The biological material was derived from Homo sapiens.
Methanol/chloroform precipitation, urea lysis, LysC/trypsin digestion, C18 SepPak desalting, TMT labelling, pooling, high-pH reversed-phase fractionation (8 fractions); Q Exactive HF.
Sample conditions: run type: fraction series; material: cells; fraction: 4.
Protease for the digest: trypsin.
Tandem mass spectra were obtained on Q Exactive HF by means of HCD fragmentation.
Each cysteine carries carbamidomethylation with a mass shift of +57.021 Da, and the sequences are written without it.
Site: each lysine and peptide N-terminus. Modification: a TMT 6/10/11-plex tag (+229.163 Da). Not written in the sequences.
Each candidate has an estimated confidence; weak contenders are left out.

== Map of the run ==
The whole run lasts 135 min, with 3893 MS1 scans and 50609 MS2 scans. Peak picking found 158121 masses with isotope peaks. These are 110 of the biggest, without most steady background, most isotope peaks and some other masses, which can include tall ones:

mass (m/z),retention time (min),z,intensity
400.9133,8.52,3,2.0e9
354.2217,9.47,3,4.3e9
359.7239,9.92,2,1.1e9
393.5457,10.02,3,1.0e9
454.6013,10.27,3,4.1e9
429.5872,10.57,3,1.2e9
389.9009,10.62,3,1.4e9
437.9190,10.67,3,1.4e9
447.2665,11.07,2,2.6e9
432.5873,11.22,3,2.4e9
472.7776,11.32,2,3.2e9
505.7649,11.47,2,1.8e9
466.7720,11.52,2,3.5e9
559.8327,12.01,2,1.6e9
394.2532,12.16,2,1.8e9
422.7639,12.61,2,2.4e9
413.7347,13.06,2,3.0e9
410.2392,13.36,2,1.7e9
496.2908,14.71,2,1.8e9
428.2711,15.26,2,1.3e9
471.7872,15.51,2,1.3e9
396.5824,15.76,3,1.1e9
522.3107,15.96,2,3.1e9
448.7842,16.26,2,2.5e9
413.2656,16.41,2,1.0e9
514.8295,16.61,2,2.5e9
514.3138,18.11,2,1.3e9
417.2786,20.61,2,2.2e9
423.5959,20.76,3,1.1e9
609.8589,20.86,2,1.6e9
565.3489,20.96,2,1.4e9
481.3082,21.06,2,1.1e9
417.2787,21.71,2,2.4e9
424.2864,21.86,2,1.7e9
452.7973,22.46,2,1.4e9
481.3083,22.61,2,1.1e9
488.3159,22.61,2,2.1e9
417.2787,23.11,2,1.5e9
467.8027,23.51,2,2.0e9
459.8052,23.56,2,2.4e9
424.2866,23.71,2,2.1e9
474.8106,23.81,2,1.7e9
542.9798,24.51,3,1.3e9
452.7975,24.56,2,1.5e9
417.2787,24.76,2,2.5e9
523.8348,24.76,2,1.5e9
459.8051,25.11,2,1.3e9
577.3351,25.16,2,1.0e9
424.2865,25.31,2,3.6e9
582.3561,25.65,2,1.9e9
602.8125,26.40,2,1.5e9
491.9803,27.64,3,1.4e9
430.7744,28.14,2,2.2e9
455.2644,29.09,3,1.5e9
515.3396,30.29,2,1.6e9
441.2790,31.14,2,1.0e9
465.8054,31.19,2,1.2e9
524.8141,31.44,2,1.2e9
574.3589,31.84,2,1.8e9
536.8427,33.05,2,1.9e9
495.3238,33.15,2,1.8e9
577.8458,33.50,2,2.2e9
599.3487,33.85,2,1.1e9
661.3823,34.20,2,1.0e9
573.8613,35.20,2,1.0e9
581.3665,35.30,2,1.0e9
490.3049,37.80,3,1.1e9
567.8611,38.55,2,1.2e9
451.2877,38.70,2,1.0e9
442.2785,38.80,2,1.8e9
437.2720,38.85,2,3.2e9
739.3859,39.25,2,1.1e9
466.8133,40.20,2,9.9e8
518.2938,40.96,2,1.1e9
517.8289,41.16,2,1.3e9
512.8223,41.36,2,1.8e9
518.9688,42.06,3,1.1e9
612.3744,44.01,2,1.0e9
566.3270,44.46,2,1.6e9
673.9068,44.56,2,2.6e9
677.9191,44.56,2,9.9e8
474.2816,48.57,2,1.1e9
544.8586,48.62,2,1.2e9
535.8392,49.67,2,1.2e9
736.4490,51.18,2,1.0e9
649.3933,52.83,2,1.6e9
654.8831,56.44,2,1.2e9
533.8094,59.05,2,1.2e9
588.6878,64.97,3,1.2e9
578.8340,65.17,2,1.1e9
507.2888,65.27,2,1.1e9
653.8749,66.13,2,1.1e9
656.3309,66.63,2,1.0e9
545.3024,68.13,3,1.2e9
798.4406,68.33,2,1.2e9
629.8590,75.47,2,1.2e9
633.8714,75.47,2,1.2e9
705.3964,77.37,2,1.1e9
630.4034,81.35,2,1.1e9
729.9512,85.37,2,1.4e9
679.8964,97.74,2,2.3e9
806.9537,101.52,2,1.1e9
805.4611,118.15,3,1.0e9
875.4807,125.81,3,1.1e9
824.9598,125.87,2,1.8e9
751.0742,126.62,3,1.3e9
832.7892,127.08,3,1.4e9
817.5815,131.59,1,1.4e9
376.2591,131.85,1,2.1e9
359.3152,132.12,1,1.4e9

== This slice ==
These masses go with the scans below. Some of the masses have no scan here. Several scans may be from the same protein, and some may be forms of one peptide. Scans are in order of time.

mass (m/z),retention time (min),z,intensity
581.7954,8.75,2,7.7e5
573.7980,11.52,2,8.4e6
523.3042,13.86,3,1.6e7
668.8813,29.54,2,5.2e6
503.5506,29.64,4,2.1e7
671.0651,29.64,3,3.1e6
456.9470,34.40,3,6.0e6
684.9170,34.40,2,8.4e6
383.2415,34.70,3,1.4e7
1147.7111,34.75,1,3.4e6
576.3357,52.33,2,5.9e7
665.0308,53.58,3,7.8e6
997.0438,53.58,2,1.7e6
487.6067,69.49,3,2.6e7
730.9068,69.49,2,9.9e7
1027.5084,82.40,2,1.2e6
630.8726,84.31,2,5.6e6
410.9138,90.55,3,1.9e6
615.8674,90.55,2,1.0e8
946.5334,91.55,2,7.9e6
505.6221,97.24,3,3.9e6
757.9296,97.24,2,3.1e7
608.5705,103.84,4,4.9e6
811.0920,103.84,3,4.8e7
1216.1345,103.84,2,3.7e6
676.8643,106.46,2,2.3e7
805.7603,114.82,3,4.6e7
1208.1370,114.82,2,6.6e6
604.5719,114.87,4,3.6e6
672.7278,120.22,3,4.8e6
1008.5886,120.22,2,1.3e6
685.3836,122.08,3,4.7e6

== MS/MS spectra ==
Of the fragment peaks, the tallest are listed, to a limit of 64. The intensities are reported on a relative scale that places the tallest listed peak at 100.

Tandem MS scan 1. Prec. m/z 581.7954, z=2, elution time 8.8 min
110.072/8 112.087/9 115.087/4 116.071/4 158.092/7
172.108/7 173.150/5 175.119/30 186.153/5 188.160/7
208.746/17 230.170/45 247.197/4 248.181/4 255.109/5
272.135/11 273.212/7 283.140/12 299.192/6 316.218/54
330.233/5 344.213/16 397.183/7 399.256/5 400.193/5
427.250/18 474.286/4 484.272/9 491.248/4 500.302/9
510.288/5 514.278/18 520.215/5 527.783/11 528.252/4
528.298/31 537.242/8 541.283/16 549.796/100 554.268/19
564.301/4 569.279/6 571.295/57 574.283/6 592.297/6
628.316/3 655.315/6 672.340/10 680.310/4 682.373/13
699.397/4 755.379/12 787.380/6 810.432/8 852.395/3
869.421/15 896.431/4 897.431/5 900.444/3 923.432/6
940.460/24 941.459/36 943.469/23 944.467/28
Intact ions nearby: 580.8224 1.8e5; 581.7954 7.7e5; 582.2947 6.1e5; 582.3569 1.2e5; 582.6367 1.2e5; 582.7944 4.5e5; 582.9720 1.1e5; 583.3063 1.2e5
Plausible peptides:
1. NM[Oxidation]TPGQNR: 98%
Ions assigned:
175.119  y1 +R
571.295  y5
672.340  y6 +T
344.213  b1 +N
491.248  b2 +M[Oxidation]
592.297  b3 +T
158.092  y1-17
272.135  y2-17
400.193  y3-17
554.268  y5-17
655.315  y6-17
755.379  y7-64
427.250  b2-64
528.298  b3-64
574.283  b3-18
682.373  b5-64
810.432  b6-64
316.218  a1
564.301  a3
549.796  prec-64^2
283.140  internal-PGQ
397.183  internal-PGQN
112.087  Imm-R-17
230.170  tag ion

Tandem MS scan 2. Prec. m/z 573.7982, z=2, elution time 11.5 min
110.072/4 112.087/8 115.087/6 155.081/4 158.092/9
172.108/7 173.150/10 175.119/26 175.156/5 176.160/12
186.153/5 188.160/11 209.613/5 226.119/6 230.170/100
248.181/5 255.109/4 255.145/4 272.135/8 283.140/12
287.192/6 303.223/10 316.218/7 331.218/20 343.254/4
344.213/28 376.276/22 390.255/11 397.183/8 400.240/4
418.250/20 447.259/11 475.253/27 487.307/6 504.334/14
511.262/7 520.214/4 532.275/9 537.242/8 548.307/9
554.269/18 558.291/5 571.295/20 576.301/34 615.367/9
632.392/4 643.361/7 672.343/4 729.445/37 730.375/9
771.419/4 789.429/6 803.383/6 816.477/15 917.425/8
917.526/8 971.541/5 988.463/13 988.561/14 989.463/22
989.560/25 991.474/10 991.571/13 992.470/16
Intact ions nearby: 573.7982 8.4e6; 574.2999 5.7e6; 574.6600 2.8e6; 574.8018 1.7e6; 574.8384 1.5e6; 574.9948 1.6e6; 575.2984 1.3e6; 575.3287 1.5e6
Compared with scan 1, the neutral mass is about 15.99 Da lighter. Shared peaks include that scan's b1, y1, y5 and y6. Shifted by that mass: scan 1's b2 to 475.253, b3 to 576.301.
Plausible peptides:
1. NMTPGQNR: 99%
Ions assigned:
175.119  y1 +R
571.295  y5
672.343  y6 +T
803.383  y7 +M
344.213  b1 +N
475.253  b2 +M
576.301  b3 +T
730.375  b5 +PG
158.092  y1-17
272.135  y2-17
554.269  y5-17
558.291  b3-18
316.218  a1
447.259  a2
548.307  a3
283.140  internal-PGQ
397.183  internal-PGQN
112.087  Imm-R-17
230.170  tag ion

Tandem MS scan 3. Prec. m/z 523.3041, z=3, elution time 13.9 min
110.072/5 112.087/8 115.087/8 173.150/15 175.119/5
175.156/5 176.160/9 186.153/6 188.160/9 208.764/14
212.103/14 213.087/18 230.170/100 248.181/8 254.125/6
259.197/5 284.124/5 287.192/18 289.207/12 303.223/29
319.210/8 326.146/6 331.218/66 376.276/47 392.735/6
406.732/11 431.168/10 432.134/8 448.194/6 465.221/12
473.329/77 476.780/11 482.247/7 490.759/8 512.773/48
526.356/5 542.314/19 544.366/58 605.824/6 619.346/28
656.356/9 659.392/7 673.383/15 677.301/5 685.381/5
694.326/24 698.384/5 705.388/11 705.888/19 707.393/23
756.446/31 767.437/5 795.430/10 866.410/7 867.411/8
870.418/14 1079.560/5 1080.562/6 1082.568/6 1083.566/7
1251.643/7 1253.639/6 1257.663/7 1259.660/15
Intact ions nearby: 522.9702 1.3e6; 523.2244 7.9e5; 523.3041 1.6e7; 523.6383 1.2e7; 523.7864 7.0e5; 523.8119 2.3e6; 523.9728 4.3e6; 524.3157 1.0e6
Plausible peptides:
1. TPNNRPDAPK: 99%
Ions assigned:
376.276  y1 +K
473.329  y2 +P
544.366  y3 +A
659.392  y4 +D
756.446  y5 +P
619.346  y9^2
331.218  b1 +T
542.314  b3 +PN
656.356  b4 +N
406.732  b5^2 +R
512.773  b7^2 +PD
526.356  y3-18
795.430  b5-17
303.223  a1
212.103  internal-PN
213.087  internal-PD
284.124  internal-PDA
326.146  internal-PNN
482.247  internal-PNNR
694.326  internal-PNNRPD
112.087  Imm-R-17
230.170  tag ion

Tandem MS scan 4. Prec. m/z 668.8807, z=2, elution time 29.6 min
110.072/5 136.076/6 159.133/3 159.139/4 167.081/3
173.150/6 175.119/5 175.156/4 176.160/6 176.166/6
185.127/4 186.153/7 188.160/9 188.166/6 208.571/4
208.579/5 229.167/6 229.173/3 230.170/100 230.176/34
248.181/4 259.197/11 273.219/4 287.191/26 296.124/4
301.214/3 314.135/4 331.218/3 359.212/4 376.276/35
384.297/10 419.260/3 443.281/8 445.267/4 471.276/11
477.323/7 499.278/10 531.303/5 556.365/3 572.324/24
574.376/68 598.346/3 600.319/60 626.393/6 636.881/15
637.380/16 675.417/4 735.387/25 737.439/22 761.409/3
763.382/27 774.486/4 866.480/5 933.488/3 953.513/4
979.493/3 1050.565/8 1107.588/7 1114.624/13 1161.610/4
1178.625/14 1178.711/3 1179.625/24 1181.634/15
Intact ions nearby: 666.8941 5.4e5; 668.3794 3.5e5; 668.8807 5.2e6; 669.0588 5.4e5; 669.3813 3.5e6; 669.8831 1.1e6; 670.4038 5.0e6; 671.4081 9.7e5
Plausible peptides:
1. GPSEYPTK: 99%
Ions assigned:
376.276  y1 +K
477.323  y2 +T
574.376  y3 +P
737.439  y4 +Y
866.480  y5 +E
953.513  y6 +S
1050.565  y7 +P
287.191  b1 +G
471.276  b3 +PS
600.319  b4 +E
763.382  b5 +Y
556.365  y3-18
259.197  a1
443.281  a3
572.324  a4
735.387  a5
296.124  internal-PSE-18
314.135  internal-PSE
136.076  Imm-Y
230.170  tag ion

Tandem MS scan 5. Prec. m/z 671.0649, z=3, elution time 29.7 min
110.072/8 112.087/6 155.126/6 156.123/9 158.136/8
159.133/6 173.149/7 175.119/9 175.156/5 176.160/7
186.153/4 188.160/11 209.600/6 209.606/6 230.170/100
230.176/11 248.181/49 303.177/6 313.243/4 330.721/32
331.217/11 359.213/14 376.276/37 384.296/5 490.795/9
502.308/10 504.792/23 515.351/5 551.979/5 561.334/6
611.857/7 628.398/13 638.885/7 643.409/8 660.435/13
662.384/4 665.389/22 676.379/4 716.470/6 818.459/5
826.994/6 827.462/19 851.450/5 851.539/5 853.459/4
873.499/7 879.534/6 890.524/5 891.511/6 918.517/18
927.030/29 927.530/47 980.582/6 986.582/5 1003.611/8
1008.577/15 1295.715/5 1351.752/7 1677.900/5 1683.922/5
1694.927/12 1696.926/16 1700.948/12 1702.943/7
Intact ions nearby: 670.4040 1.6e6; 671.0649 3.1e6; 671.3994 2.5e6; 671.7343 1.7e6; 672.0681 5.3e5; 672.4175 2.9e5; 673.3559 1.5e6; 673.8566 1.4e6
Plausible peptides:
1. EKYEITEQRK: 99%
Ions assigned:
376.276  y1 +K
660.435  y3 +QR
330.721  y3^2
890.524  y5 +TE
1003.611  y6 +I
502.308  y6^2
1295.715  y8 +YE
826.994  y9^2 +K
359.213  b1 +E
716.470  b2 +K
879.534  b3 +Y
1008.577  b4 +E
504.792  b4^2
561.334  b5^2 +I
611.857  b6^2 +T
1351.752  b7 +E
676.379  b7^2
818.459  b9^2 +QR
515.351  y2-17
643.409  y3-17
873.499  y5-17
986.582  y6-17
331.217  a1
851.539  a3
980.582  a4
665.389  prec-17^3
112.087  Imm-R-17
230.170  tag ion

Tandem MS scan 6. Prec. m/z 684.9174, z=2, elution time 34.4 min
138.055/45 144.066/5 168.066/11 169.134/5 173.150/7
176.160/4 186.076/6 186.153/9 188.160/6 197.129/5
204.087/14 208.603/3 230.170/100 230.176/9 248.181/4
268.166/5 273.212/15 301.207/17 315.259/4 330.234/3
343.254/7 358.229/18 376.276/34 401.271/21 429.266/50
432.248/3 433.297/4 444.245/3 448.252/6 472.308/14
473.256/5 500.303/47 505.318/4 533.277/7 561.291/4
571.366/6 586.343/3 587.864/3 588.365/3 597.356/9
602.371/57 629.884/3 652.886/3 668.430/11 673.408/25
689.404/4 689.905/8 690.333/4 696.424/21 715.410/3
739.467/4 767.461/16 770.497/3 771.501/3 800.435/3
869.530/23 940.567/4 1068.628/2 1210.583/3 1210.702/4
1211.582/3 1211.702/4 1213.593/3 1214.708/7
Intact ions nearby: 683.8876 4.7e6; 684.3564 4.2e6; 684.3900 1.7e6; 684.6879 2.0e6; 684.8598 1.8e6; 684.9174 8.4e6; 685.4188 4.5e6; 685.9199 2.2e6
Plausible peptides:
1. AGAAPVAPEK: 99%
Ions assigned:
376.276  y1 +K
505.318  y2 +E
602.371  y3 +P
673.408  y4 +A
869.530  y6 +PV
940.567  y7 +A
1068.628  y9 +GA
301.207  b1 +A
358.229  b2 +G
429.266  b3 +A
500.303  b4 +A
597.356  b5 +P
696.424  b6 +V
767.461  b7 +A
273.212  a1
330.234  a2
401.271  a3
472.308  a4
668.430  a6
739.467  a7
169.134  internal-PV-28
197.129  internal-PV
268.166  internal-APV
230.170  tag ion

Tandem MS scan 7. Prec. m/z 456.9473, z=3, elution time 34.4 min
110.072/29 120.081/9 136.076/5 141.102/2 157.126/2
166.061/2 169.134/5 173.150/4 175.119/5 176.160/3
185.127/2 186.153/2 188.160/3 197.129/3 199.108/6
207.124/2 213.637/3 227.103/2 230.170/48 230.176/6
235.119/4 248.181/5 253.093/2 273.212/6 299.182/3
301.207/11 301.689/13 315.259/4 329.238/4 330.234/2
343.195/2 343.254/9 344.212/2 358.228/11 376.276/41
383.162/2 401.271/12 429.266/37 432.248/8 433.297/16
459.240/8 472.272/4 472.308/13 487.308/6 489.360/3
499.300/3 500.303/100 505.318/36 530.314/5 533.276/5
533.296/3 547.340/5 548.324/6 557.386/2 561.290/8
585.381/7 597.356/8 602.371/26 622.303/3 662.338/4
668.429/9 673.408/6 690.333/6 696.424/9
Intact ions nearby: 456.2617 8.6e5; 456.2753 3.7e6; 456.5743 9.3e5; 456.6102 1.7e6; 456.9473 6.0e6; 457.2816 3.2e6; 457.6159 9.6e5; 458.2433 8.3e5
The same neutral mass as scan 6, in a different charge state and at about the same time. The peaks in common include scan 6's b3, b4, b5, b6, y1, y2, y3 and y4.
Plausible peptides:
1. AGAAPVAPEK: 99%
Ions assigned:
376.276  y1 +K
505.318  y2 +E
602.371  y3 +P
301.689  y3^2
673.408  y4 +A
301.207  b1 +A
358.228  b2 +G
429.266  b3 +A
500.303  b4 +A
597.356  b5 +P
696.424  b6 +V
487.308  y2-18
273.212  a1
330.234  a2
401.271  a3
472.308  a4
668.429  a6
169.134  internal-PV-28
197.129  internal-PV
199.108  internal-PE-28
227.103  internal-PE
230.170  tag ion

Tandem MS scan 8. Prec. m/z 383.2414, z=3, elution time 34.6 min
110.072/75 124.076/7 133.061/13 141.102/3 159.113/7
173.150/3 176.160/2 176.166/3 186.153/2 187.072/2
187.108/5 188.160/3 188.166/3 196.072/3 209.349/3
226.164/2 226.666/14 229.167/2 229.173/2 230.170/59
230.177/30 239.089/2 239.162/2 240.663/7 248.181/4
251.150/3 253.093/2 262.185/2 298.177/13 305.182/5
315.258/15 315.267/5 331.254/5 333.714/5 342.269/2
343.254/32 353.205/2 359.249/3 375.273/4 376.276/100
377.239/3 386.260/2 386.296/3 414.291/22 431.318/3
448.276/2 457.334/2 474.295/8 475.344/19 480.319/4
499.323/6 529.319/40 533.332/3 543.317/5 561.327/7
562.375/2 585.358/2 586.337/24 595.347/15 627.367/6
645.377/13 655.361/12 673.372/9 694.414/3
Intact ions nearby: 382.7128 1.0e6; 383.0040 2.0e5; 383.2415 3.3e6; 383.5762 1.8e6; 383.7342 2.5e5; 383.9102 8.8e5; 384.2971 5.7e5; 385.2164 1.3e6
Plausible peptides:
1. IADGSVK: 99%
Ions assigned:
376.276  y1 +K
475.344  y2 +V
562.375  y3 +S
343.254  b1 +I
414.291  b2 +A
529.319  b3 +D
586.337  b4 +G
673.372  b5 +S
359.249  y1-17
457.334  y2-18
655.361  b5-18
315.258  a1
386.296  a2
645.377  a5
377.239  prec-18^3
159.113  internal-SV-28
187.072  internal-AD
187.108  internal-SV
230.170  tag ion

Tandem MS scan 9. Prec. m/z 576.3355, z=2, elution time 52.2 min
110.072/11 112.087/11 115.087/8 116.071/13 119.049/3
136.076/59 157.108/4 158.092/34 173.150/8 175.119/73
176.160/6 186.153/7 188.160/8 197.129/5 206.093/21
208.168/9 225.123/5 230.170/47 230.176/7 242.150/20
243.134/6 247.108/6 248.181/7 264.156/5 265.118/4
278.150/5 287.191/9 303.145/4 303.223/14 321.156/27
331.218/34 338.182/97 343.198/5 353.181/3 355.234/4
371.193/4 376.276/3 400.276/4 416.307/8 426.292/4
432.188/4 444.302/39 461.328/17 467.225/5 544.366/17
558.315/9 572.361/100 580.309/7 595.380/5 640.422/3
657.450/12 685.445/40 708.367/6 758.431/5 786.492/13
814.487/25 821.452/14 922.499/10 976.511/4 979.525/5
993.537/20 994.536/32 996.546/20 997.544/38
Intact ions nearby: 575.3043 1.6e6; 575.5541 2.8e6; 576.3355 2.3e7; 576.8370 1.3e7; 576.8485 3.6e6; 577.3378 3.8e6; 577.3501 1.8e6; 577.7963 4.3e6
Plausible peptides:
1. TLQLEYR: 99%
Ions assigned:
175.119  y1 +R
338.182  y2 +Y
467.225  y3 +E
580.309  y4 +L
708.367  y5 +Q
821.452  y6 +L
331.218  b1 +T
444.302  b2 +L
572.361  b3 +Q
685.445  b4 +L
814.487  b5 +E
157.108  y1-18
158.092  y1-17
321.156  y2-17
426.292  b2-18
303.223  a1
416.307  a2
544.366  a3
657.450  a4
786.492  a5
225.123  internal-LE-18
242.150  internal-LQ
243.134  internal-LE
353.181  internal-QLE-18
355.234  internal-LQL
371.193  internal-QLE
112.087  Imm-R-17
136.076  Imm-Y
230.170  tag ion

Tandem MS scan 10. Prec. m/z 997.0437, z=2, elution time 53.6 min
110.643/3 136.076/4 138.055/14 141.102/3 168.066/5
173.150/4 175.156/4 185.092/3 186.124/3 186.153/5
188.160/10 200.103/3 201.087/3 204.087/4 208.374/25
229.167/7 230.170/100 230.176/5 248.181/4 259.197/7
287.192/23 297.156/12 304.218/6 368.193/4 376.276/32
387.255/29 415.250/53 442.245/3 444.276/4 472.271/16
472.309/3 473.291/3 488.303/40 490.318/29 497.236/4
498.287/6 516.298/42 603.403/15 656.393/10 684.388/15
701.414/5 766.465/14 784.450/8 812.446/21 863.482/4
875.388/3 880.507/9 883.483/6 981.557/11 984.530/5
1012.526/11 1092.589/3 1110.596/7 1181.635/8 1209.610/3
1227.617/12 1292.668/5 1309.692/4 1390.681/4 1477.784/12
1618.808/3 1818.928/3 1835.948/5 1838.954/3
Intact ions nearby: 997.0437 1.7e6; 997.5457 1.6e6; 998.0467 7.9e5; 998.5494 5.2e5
Plausible peptides:
1. GQTPAQAETNYLNK: 99%
Ions assigned:
376.276  y1 +K
490.318  y2 +N
603.403  y3 +L
766.465  y4 +Y
880.507  y5 +N
981.557  y6 +T
1110.596  y7 +E
1181.635  y8 +A
1309.692  y9 +Q
1477.784  y11 +PA
287.192  b1 +G
415.250  b2 +Q
516.298  b3 +T
684.388  b5 +PA
812.446  b6 +Q
883.483  b7 +A
1012.526  b8 +E
1227.617  b10 +TN
1390.681  b11 +Y
472.309  y2-18
473.291  y2-17
863.482  y5-17
1092.589  y7-18
1292.668  y9-17
498.287  b3-18
1209.610  b10-18
259.197  a1
387.255  a2
488.303  a3
656.393  a5
784.450  a6
984.530  a8
200.103  internal-AQ
201.087  internal-AE
297.156  internal-PAQ
368.193  internal-PAQA
497.236  internal-PAQAE
136.076  Imm-Y
230.170  tag ion

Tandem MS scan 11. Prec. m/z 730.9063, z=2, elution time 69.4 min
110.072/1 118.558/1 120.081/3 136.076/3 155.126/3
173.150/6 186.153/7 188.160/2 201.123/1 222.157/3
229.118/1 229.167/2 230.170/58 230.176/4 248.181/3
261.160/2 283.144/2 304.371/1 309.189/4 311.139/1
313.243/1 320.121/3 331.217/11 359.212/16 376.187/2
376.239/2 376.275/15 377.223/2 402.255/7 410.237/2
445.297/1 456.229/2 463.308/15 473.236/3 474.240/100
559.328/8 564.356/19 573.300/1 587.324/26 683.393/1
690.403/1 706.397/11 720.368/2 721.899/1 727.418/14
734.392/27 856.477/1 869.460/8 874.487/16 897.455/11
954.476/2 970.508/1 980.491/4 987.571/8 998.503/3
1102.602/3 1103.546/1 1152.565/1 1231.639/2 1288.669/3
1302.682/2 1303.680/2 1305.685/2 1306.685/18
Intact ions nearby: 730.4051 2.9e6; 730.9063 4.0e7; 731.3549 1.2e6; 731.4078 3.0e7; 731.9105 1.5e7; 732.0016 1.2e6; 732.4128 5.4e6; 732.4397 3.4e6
Plausible peptides:
1. EDIFYTSK: 99%
Ions assigned:
376.275  y1 +K
463.308  y2 +S
564.356  y3 +T
727.418  y4 +Y
874.487  y5 +F
987.571  y6 +I
1102.602  y7 +D
359.212  b1 +E
474.240  b2 +D
587.324  b3 +I
734.392  b4 +F
897.455  b5 +Y
998.503  b6 +T
445.297  y2-18
856.477  y5-18
456.229  b2-18
980.491  b6-18
331.217  a1
559.328  a3
706.397  a4
869.460  a5
970.508  a6
721.899  prec-18^2
201.123  internal-DI-28
229.118  internal-DI
261.160  internal-IF
283.144  internal-FY-28
311.139  internal-FY
376.187  internal-DIF
120.081  Imm-F
136.076  Imm-Y
230.170  tag ion

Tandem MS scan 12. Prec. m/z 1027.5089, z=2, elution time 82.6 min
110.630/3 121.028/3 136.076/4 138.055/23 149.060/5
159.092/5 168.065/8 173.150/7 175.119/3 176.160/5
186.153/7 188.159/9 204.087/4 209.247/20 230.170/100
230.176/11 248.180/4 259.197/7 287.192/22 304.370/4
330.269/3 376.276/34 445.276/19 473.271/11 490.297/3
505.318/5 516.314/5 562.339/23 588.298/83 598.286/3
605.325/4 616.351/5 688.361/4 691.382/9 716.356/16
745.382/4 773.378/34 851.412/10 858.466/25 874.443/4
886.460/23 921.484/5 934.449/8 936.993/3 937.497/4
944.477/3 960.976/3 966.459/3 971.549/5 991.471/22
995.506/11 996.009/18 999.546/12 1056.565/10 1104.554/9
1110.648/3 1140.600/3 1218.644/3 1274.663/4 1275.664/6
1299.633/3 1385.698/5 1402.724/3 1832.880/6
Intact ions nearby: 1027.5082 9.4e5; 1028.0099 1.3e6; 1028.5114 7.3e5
Plausible peptides:
1. GWDQGLLGM[Oxidation]CEGEK: 99%
Ions assigned:
376.276  y1 +K
505.318  y2 +E
562.339  y3 +G
691.382  y4 +E
851.412  y5 +C
287.192  b1 +G
473.271  b2 +W
588.298  b3 +D
716.356  b4 +Q
773.378  b5 +G
886.460  b6 +L
999.546  b7 +L
1056.565  b8 +G
934.449  y6-64
991.471  y7-64
1104.554  y8-64
1274.663  y10-64
1402.724  y11-64
1299.633  b10-64
259.197  a1
445.276  a2
688.361  a4
745.382  a5
858.466  a6
971.549  a7
995.506  prec-64^2
159.092  Imm-W
230.170  tag ion
996.009  prec-64^2+i
1275.664  y10-64+i

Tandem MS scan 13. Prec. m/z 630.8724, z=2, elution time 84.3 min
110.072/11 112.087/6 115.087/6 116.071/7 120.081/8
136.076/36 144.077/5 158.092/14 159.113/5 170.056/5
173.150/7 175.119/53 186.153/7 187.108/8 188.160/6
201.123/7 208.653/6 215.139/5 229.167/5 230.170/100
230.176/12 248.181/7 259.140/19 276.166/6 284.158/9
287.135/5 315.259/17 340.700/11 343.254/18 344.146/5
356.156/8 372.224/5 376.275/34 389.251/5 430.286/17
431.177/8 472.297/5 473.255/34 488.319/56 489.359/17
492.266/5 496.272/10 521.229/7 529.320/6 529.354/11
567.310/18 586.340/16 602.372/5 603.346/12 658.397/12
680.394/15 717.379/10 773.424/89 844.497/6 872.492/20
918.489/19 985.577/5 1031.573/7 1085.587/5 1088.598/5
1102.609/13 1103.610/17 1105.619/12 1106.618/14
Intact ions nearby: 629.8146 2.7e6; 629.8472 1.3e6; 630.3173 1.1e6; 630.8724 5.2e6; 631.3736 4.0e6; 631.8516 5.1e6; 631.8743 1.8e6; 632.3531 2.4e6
Plausible peptides:
1. LSVEDVLTR: 99%
Ions assigned:
175.119  y1 +R
276.166  y2 +T
389.251  y3 +L
488.319  y4 +V
603.346  y5 +D
918.489  y8 +SVE
343.254  b1 +L
430.286  b2 +S
529.354  b3 +V
658.397  b4 +E
773.424  b5 +D
872.492  b6 +V
985.577  b7 +L
158.092  y1-17
259.140  y2-17
372.224  y3-17
315.259  a1
844.497  a6
159.113  internal-SV-28
187.108  internal-SV
215.139  internal-LT
344.146  internal-VED
431.177  internal-SVED
112.087  Imm-R-17
230.170  tag ion

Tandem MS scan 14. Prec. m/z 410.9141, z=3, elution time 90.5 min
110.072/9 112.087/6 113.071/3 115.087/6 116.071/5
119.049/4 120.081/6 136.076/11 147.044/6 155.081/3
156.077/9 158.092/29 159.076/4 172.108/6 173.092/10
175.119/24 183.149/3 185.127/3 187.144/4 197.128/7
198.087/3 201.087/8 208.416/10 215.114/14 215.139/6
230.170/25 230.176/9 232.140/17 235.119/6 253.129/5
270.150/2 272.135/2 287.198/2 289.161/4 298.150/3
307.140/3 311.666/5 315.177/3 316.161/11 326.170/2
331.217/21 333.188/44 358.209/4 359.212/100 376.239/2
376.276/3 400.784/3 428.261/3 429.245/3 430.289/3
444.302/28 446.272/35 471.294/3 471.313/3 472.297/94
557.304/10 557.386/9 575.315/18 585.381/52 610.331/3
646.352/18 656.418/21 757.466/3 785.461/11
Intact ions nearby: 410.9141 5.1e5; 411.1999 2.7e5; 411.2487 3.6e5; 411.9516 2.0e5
Plausible peptides:
1. EILAELTGR: 99%
Ions assigned:
175.119  y1 +R
232.140  y2 +G
333.188  y3 +T
446.272  y4 +L
575.315  y5 +E
646.352  y6 +A
359.212  b1 +E
472.297  b2 +I
585.381  b3 +L
656.418  b4 +A
785.461  b5 +E
158.092  y1-17
215.114  y2-17
315.177  y3-18
316.161  y3-17
428.261  y4-18
429.245  y4-17
557.304  y5-18
331.217  a1
444.302  a2
557.386  a3
757.466  a5
159.076  internal-TG
173.092  internal-AE-28
185.127  internal-LA
187.144  internal-LT-28
197.128  internal-LT-18
201.087  internal-AE
215.139  internal-LT
112.087  Imm-R-17
230.170  tag ion

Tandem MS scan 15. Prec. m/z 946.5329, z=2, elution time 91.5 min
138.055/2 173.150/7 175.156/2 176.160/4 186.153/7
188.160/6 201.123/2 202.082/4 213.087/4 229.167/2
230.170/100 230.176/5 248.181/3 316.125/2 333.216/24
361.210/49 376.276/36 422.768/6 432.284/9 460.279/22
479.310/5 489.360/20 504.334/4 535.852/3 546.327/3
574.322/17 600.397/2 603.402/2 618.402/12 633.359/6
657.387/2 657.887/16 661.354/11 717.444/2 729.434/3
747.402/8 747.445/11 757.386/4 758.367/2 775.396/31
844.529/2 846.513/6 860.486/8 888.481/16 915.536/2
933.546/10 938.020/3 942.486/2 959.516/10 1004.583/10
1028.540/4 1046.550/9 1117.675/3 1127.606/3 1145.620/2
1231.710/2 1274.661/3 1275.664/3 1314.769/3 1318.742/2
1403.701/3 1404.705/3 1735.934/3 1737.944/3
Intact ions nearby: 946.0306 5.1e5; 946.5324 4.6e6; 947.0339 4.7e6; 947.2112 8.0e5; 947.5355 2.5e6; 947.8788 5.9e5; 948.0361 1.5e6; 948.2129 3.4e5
Plausible peptides:
1. MVNSNLASVEELK: 99%
Ions assigned:
376.276  y1 +K
489.360  y2 +L
618.402  y3 +E
747.445  y4 +E
846.513  y5 +V
933.546  y6 +S
1004.583  y7 +A
1117.675  y8 +L
1231.710  y9 +N
1318.742  y10 +S
361.210  b1 +M
460.279  b2 +V
574.322  b3 +N
661.354  b4 +S
775.396  b5 +N
888.481  b6 +L
959.516  b7 +A
1046.550  b8 +S
1145.620  b9 +V
1274.661  b10 +E
1403.701  b11 +E
600.397  y3-18
729.434  y4-18
915.536  y6-18
757.386  b5-18
758.367  b5-17
942.486  b7-17
1028.540  b8-18
1127.606  b9-18
333.216  a1
432.284  a2
546.327  a3
633.359  a4
747.402  a5
860.486  a6
938.020  prec-17^2
202.082  internal-NS
316.125  internal-NSN
230.170  tag ion
1275.664  b10+i
1404.705  b11+i

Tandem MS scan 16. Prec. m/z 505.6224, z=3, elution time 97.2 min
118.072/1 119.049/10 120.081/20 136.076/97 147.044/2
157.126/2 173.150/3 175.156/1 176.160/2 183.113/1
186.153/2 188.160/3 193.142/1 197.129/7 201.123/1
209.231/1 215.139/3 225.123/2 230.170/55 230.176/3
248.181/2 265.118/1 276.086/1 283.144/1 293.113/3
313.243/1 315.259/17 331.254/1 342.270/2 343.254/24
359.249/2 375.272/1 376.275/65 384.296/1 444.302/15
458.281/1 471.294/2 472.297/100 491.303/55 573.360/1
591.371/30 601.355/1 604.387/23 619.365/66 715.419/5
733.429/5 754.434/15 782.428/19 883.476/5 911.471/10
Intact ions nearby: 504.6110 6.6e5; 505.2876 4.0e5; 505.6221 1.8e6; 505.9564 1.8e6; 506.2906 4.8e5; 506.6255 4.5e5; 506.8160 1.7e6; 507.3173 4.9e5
Plausible peptides:
1. IEFYELDK: 99%
Ions assigned:
376.275  y1 +K
491.303  y2 +D
604.387  y3 +L
733.429  y4 +E
343.254  b1 +I
472.297  b2 +E
619.365  b3 +F
782.428  b4 +Y
911.471  b5 +E
359.249  y1-17
715.419  y4-18
601.355  b3-18
315.259  a1
444.302  a2
591.371  a3
754.434  a4
883.476  a5
265.118  internal-YE-28
293.113  internal-YE
120.081  Imm-F
136.076  Imm-Y
230.170  tag ion

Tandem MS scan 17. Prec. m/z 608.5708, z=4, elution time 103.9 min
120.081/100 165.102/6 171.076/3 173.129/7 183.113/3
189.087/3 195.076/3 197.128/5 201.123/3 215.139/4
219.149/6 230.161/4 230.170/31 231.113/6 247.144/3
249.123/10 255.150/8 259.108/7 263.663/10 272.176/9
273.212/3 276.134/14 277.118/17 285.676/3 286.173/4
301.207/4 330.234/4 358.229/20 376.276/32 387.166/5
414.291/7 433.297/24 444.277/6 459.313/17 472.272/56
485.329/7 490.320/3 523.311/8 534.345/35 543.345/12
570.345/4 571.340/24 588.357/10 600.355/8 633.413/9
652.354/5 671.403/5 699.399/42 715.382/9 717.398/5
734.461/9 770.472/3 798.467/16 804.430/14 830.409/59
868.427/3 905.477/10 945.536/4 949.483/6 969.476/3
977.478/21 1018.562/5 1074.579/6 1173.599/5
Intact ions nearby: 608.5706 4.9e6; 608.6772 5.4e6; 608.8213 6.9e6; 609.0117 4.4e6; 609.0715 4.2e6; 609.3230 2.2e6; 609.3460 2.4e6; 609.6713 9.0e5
Plausible peptides:
1. QNVQVFEFQLTSEEM[Oxidation]K: 99%
Ions assigned:
376.276  y1 +K
523.311  y2 +M[Oxidation]
652.354  y3 +E
868.427  y5 +SE
969.476  y6 +T
358.229  b1 +Q
472.272  b2 +N
571.340  b3 +V
699.399  b4 +Q
798.467  b5 +V
945.536  b6 +F
1074.579  b7 +E
459.313  y2-64
588.357  y3-64
717.398  y4-64
804.430  y5-64
905.477  y6-64
1018.562  y7-64
330.234  a1
444.277  a2
543.345  a3
671.403  a4
770.472  a5
171.076  internal-TS-18
189.087  internal-TS
197.128  internal-LT-18
215.139  internal-LT
219.149  internal-VF-28
247.144  internal-VF
249.123  internal-FE-28
259.108  internal-FE-18
276.134  internal-FQ
277.118  internal-FE
120.081  Imm-F
230.170  tag ion
Likely co-fragmented peptide: ALADDDFLTVTGK [z=3] - b2 414.291, y2 433.297, b3 485.329, y3 534.345, b4 600.355, y4 633.413, b5 715.382, y5 734.461, b6 830.409, b7 977.478

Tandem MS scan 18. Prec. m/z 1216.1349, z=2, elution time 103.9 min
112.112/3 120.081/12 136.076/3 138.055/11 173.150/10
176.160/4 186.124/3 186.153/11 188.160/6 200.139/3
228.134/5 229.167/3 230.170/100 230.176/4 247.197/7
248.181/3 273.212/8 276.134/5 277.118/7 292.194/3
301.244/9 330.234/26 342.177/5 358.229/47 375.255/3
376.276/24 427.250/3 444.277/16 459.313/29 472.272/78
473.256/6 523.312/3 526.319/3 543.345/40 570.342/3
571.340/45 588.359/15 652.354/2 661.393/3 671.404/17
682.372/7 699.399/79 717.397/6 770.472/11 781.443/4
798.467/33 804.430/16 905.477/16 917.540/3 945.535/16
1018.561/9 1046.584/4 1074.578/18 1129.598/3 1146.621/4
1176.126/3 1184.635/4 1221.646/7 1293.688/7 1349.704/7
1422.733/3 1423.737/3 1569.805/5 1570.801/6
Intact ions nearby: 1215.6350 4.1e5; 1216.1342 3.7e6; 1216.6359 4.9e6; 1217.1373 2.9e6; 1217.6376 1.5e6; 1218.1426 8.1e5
The same neutral mass as scan 17, at another charge and at about the same time. The peaks in common include scan 17's b3, b4, b5, b6, b7, y1, y2 and y3.
Plausible peptides:
1. QNVQVFEFQLTSEEM[Oxidation]K: 99%
Ions assigned:
376.276  y1 +K
523.312  y2 +M[Oxidation]
652.354  y3 +E
358.229  b1 +Q
472.272  b2 +N
571.340  b3 +V
699.399  b4 +Q
798.467  b5 +V
945.535  b6 +F
1074.578  b7 +E
1221.646  b8 +F
1349.704  b9 +Q
459.313  y2-64
588.359  y3-64
717.397  y4-64
804.430  y5-64
905.477  y6-64
1018.561  y7-64
1146.621  y8-64
1293.688  y9-64
1422.733  y10-64
1569.805  y11-64
682.372  b4-17
781.443  b5-17
330.234  a1
444.277  a2
543.345  a3
671.404  a4
770.472  a5
917.540  a6
1046.584  a7
200.139  internal-VQ-28
228.134  internal-VQ
276.134  internal-FQ
277.118  internal-FE
342.177  internal-NVQ
120.081  Imm-F
230.170  tag ion
1423.737  y10-64+i
1570.801  y11-64+i

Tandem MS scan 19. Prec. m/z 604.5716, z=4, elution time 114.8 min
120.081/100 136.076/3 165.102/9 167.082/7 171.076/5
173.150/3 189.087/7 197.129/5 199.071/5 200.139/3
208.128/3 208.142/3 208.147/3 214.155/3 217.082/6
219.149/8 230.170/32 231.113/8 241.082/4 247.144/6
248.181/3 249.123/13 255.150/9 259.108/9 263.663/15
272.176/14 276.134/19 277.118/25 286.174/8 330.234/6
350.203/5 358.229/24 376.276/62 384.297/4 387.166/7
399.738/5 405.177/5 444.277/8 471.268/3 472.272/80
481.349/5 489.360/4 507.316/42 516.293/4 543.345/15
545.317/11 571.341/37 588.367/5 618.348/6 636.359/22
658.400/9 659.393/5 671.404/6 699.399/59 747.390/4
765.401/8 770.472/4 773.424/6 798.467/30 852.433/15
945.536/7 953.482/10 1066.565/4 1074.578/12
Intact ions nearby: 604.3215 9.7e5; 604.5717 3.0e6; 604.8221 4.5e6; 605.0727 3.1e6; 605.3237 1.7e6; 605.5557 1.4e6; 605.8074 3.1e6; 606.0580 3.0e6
Against scan 17, this peptide measures about 16.00 Da lighter. Recurring here: scan 17's b1, b2, b3, b4, b5, b6, b7 and y1. Shifted by that mass: that scan's y2 to 507.316, y3 to 636.359, y5 to 852.433, y6 to 953.482.
Plausible peptides:
1. QNVQVFEFQLTSEEMK: 99%
Ions assigned:
376.276  y1 +K
507.316  y2 +M
636.359  y3 +E
765.401  y4 +E
852.433  y5 +S
953.482  y6 +T
1066.565  y7 +L
358.229  b1 +Q
472.272  b2 +N
571.341  b3 +V
699.399  b4 +Q
798.467  b5 +V
945.536  b6 +F
1074.578  b7 +E
618.348  y3-18
747.390  y4-18
330.234  a1
444.277  a2
543.345  a3
671.404  a4
770.472  a5
171.076  internal-TS-18
189.087  internal-TS
199.071  internal-SE-18
217.082  internal-SE
219.149  internal-VF-28
247.144  internal-VF
249.123  internal-FE-28
259.108  internal-FE-18
276.134  internal-FQ
277.118  internal-FE
387.166  internal-EFQ-18
405.177  internal-EFQ
120.081  Imm-F
230.170  tag ion

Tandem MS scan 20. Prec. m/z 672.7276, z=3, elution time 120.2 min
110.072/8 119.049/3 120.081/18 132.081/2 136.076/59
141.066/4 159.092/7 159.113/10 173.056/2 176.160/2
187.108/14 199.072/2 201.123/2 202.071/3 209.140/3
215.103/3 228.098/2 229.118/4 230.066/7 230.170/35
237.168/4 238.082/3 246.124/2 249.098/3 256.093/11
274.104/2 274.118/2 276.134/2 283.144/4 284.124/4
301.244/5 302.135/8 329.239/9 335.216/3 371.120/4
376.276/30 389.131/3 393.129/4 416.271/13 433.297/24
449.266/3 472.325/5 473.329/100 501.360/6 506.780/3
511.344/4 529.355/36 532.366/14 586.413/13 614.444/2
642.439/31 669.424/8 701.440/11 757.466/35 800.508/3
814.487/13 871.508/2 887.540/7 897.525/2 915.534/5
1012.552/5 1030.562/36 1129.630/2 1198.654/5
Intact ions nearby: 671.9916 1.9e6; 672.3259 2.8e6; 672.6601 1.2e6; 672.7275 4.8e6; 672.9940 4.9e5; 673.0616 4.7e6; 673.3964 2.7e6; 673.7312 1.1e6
Plausible peptides:
1. VSLLDGTDVSVDLPK: 99%
Ions assigned:
376.276  y1 +K
473.329  y2 +P
237.168  y2^2
586.413  y3 +L
701.440  y4 +D
800.508  y5 +V
887.540  y6 +S
329.239  b1 +V
416.271  b2 +S
529.355  b3 +L
642.439  b4 +L
757.466  b5 +D
814.487  b6 +G
915.534  b7 +T
1030.562  b8 +D
1129.630  b9 +V
511.344  b3-18
897.525  b7-18
1012.552  b8-18
1198.654  b10-18
301.244  a1
501.360  a3
614.444  a4
159.113  internal-VS-28
173.056  internal-DG
187.108  internal-VS
201.123  internal-SL
215.103  internal-DV
229.118  internal-LD
256.093  internal-DGT-18
274.104  internal-DGT
284.124  internal-DVS-18
302.135  internal-DVS
389.131  internal-DGTD
230.170  tag ion

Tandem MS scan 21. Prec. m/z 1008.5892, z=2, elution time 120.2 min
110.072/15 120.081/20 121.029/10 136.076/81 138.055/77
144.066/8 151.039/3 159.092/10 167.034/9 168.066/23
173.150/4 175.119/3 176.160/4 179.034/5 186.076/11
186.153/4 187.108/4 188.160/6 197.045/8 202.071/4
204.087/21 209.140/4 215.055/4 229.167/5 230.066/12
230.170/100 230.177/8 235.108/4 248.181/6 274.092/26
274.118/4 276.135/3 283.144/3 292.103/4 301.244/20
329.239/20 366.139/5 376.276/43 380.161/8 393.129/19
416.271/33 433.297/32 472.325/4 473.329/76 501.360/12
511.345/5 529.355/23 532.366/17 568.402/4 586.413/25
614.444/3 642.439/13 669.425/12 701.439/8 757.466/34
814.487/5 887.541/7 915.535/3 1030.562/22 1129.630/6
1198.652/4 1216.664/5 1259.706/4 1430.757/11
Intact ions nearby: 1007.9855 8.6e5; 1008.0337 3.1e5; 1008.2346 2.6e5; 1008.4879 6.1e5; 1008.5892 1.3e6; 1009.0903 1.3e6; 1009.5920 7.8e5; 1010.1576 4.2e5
Same neutral mass as scan 20, at another charge and at about the same time. Shared peaks include that scan's b7, b8, b9, y1, y2, y3, y4 and y6.
Plausible peptides:
1. VSLLDGTDVSVDLPK: 99%
Ions assigned:
376.276  y1 +K
473.329  y2 +P
586.413  y3 +L
701.439  y4 +D
887.541  y6 +SV
1259.706  y10
329.239  b1 +V
416.271  b2 +S
529.355  b3 +L
642.439  b4 +L
757.466  b5 +D
814.487  b6 +G
915.535  b7 +T
1030.562  b8 +D
1129.630  b9 +V
1216.664  b10 +S
1430.757  b12 +VD
568.402  y3-18
511.345  b3-18
1198.652  b10-18
301.244  a1
501.360  a3
614.444  a4
230.170  tag ion

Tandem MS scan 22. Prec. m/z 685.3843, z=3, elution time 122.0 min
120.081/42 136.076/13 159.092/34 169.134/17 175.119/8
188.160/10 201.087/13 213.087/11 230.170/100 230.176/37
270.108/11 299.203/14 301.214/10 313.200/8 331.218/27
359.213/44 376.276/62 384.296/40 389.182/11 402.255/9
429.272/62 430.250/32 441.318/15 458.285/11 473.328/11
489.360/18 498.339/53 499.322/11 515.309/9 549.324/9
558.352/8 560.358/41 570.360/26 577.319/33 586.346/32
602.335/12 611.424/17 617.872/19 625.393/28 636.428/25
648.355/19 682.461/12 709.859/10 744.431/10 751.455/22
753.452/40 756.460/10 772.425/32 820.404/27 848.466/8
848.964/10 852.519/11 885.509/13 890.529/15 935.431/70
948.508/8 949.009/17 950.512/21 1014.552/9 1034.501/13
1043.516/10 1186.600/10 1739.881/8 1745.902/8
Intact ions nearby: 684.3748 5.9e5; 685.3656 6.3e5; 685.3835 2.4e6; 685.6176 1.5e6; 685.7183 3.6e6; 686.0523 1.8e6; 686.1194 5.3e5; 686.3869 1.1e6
Plausible peptides:
1. EAFAGDDVIRDFLK: 99%
Ions assigned:
376.276  y1 +K
489.360  y2 +L
636.428  y3 +F
751.455  y4 +D
560.358  y7^2 +VIR
617.872  y8^2 +D
848.466  y13^2
359.213  b1 +E
430.250  b2 +A
577.319  b3 +F
648.355  b4 +A
820.404  b6 +GD
935.431  b7 +D
1034.501  b8 +V
709.859  b11^2 +IRD
890.529  y5-17
331.218  a1
402.255  a2
549.324  a3
120.081  Imm-F
230.170  tag ion
848.964  y13^2+i

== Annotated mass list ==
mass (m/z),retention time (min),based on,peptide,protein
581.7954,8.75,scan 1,NM[Oxidation]TPGQNR,NUP153
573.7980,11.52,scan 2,NMTPGQNR,NUP153
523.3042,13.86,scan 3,TPNNRPDAPK,UTP14A (or a close relative)
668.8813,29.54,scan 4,GPSEYPTK,CLDN6
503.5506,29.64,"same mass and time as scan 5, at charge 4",EKYEITEQRK,RPL6
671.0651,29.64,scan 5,EKYEITEQRK,RPL6
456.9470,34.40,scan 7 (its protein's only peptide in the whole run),AGAAPVAPEK,ARHGEF2 (rests on one peptide)
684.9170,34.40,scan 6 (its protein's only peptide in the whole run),AGAAPVAPEK,ARHGEF2 (rests on one peptide)
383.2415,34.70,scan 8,IADGSVK,AKR1C1 (or a close relative)
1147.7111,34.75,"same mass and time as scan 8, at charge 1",IADGSVK,AKR1C1 (or a close relative)
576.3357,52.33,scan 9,TLQLEYR,CPNE1
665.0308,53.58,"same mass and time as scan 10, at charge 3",GQTPAQAETNYLNK,EPB41L5
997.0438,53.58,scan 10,GQTPAQAETNYLNK,EPB41L5
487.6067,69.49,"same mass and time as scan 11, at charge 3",EDIFYTSK,AKR1C1 (or a close relative)
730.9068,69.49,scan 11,EDIFYTSK,AKR1C1 (or a close relative)
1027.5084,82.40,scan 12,GWDQGLLGM[Oxidation]CEGEK,FKBP2
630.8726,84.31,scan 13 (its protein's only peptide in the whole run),LSVEDVLTR,TBC1D17 (rests on one peptide)
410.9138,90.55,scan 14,EILAELTGR,PDHA1
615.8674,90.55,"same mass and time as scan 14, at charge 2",EILAELTGR,PDHA1
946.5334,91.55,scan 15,MVNSNLASVEELK,PDHA1
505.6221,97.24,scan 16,IEFYELDK,PMM2
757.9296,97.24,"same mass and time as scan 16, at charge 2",IEFYELDK,PMM2
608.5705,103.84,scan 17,QNVQVFEFQLTSEEM[Oxidation]K,AKR1C1 (or a close relative)
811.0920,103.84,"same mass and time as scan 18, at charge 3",QNVQVFEFQLTSEEM[Oxidation]K,AKR1C1 (or a close relative)
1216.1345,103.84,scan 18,QNVQVFEFQLTSEEM[Oxidation]K,AKR1C1 (or a close relative)
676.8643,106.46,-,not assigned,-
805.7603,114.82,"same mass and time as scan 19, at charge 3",QNVQVFEFQLTSEEMK,AKR1C1 (or a close relative)
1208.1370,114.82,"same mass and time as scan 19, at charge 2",QNVQVFEFQLTSEEMK,AKR1C1 (or a close relative)
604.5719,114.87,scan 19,QNVQVFEFQLTSEEMK,AKR1C1 (or a close relative)
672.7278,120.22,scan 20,VSLLDGTDVSVDLPK,EPB41L5
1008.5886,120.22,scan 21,VSLLDGTDVSVDLPK,EPB41L5
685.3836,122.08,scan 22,EAFAGDDVIRDFLK,UTP14A (or a close relative)

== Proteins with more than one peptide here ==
- Scans 3 and 22: 2 peptides of U3 small nucleolar RNA-associated protein 14 homolog A (UTP14A, Q9BVJ6). These scans cover residues 541-550 and 597-610 of its 771 residues. Each could also come from a close relative.
- Scans 8, 11, 17, 18 and 19: 3 peptides of Aldo-keto reductase family 1 member C1 (AKR1C1, Q04828). These scans cover residues 69-75, 77-84 and 279-294 of its 323 residues. Each could also come from a close relative.
- Scans 10, 20 and 21: 2 peptides of Band 4.1-like protein 5 (EPB41L5, Q9HCM4). These scans cover residues 47-61 and 210-223 of its 733 residues.
- Scans 14 and 15: 2 peptides of Pyruvate dehydrogenase E1 component subunit alpha, somatic form, mitochondrial (PDHA1, P08559). These scans cover residues 133-141 and 324-336 of its 390 residues.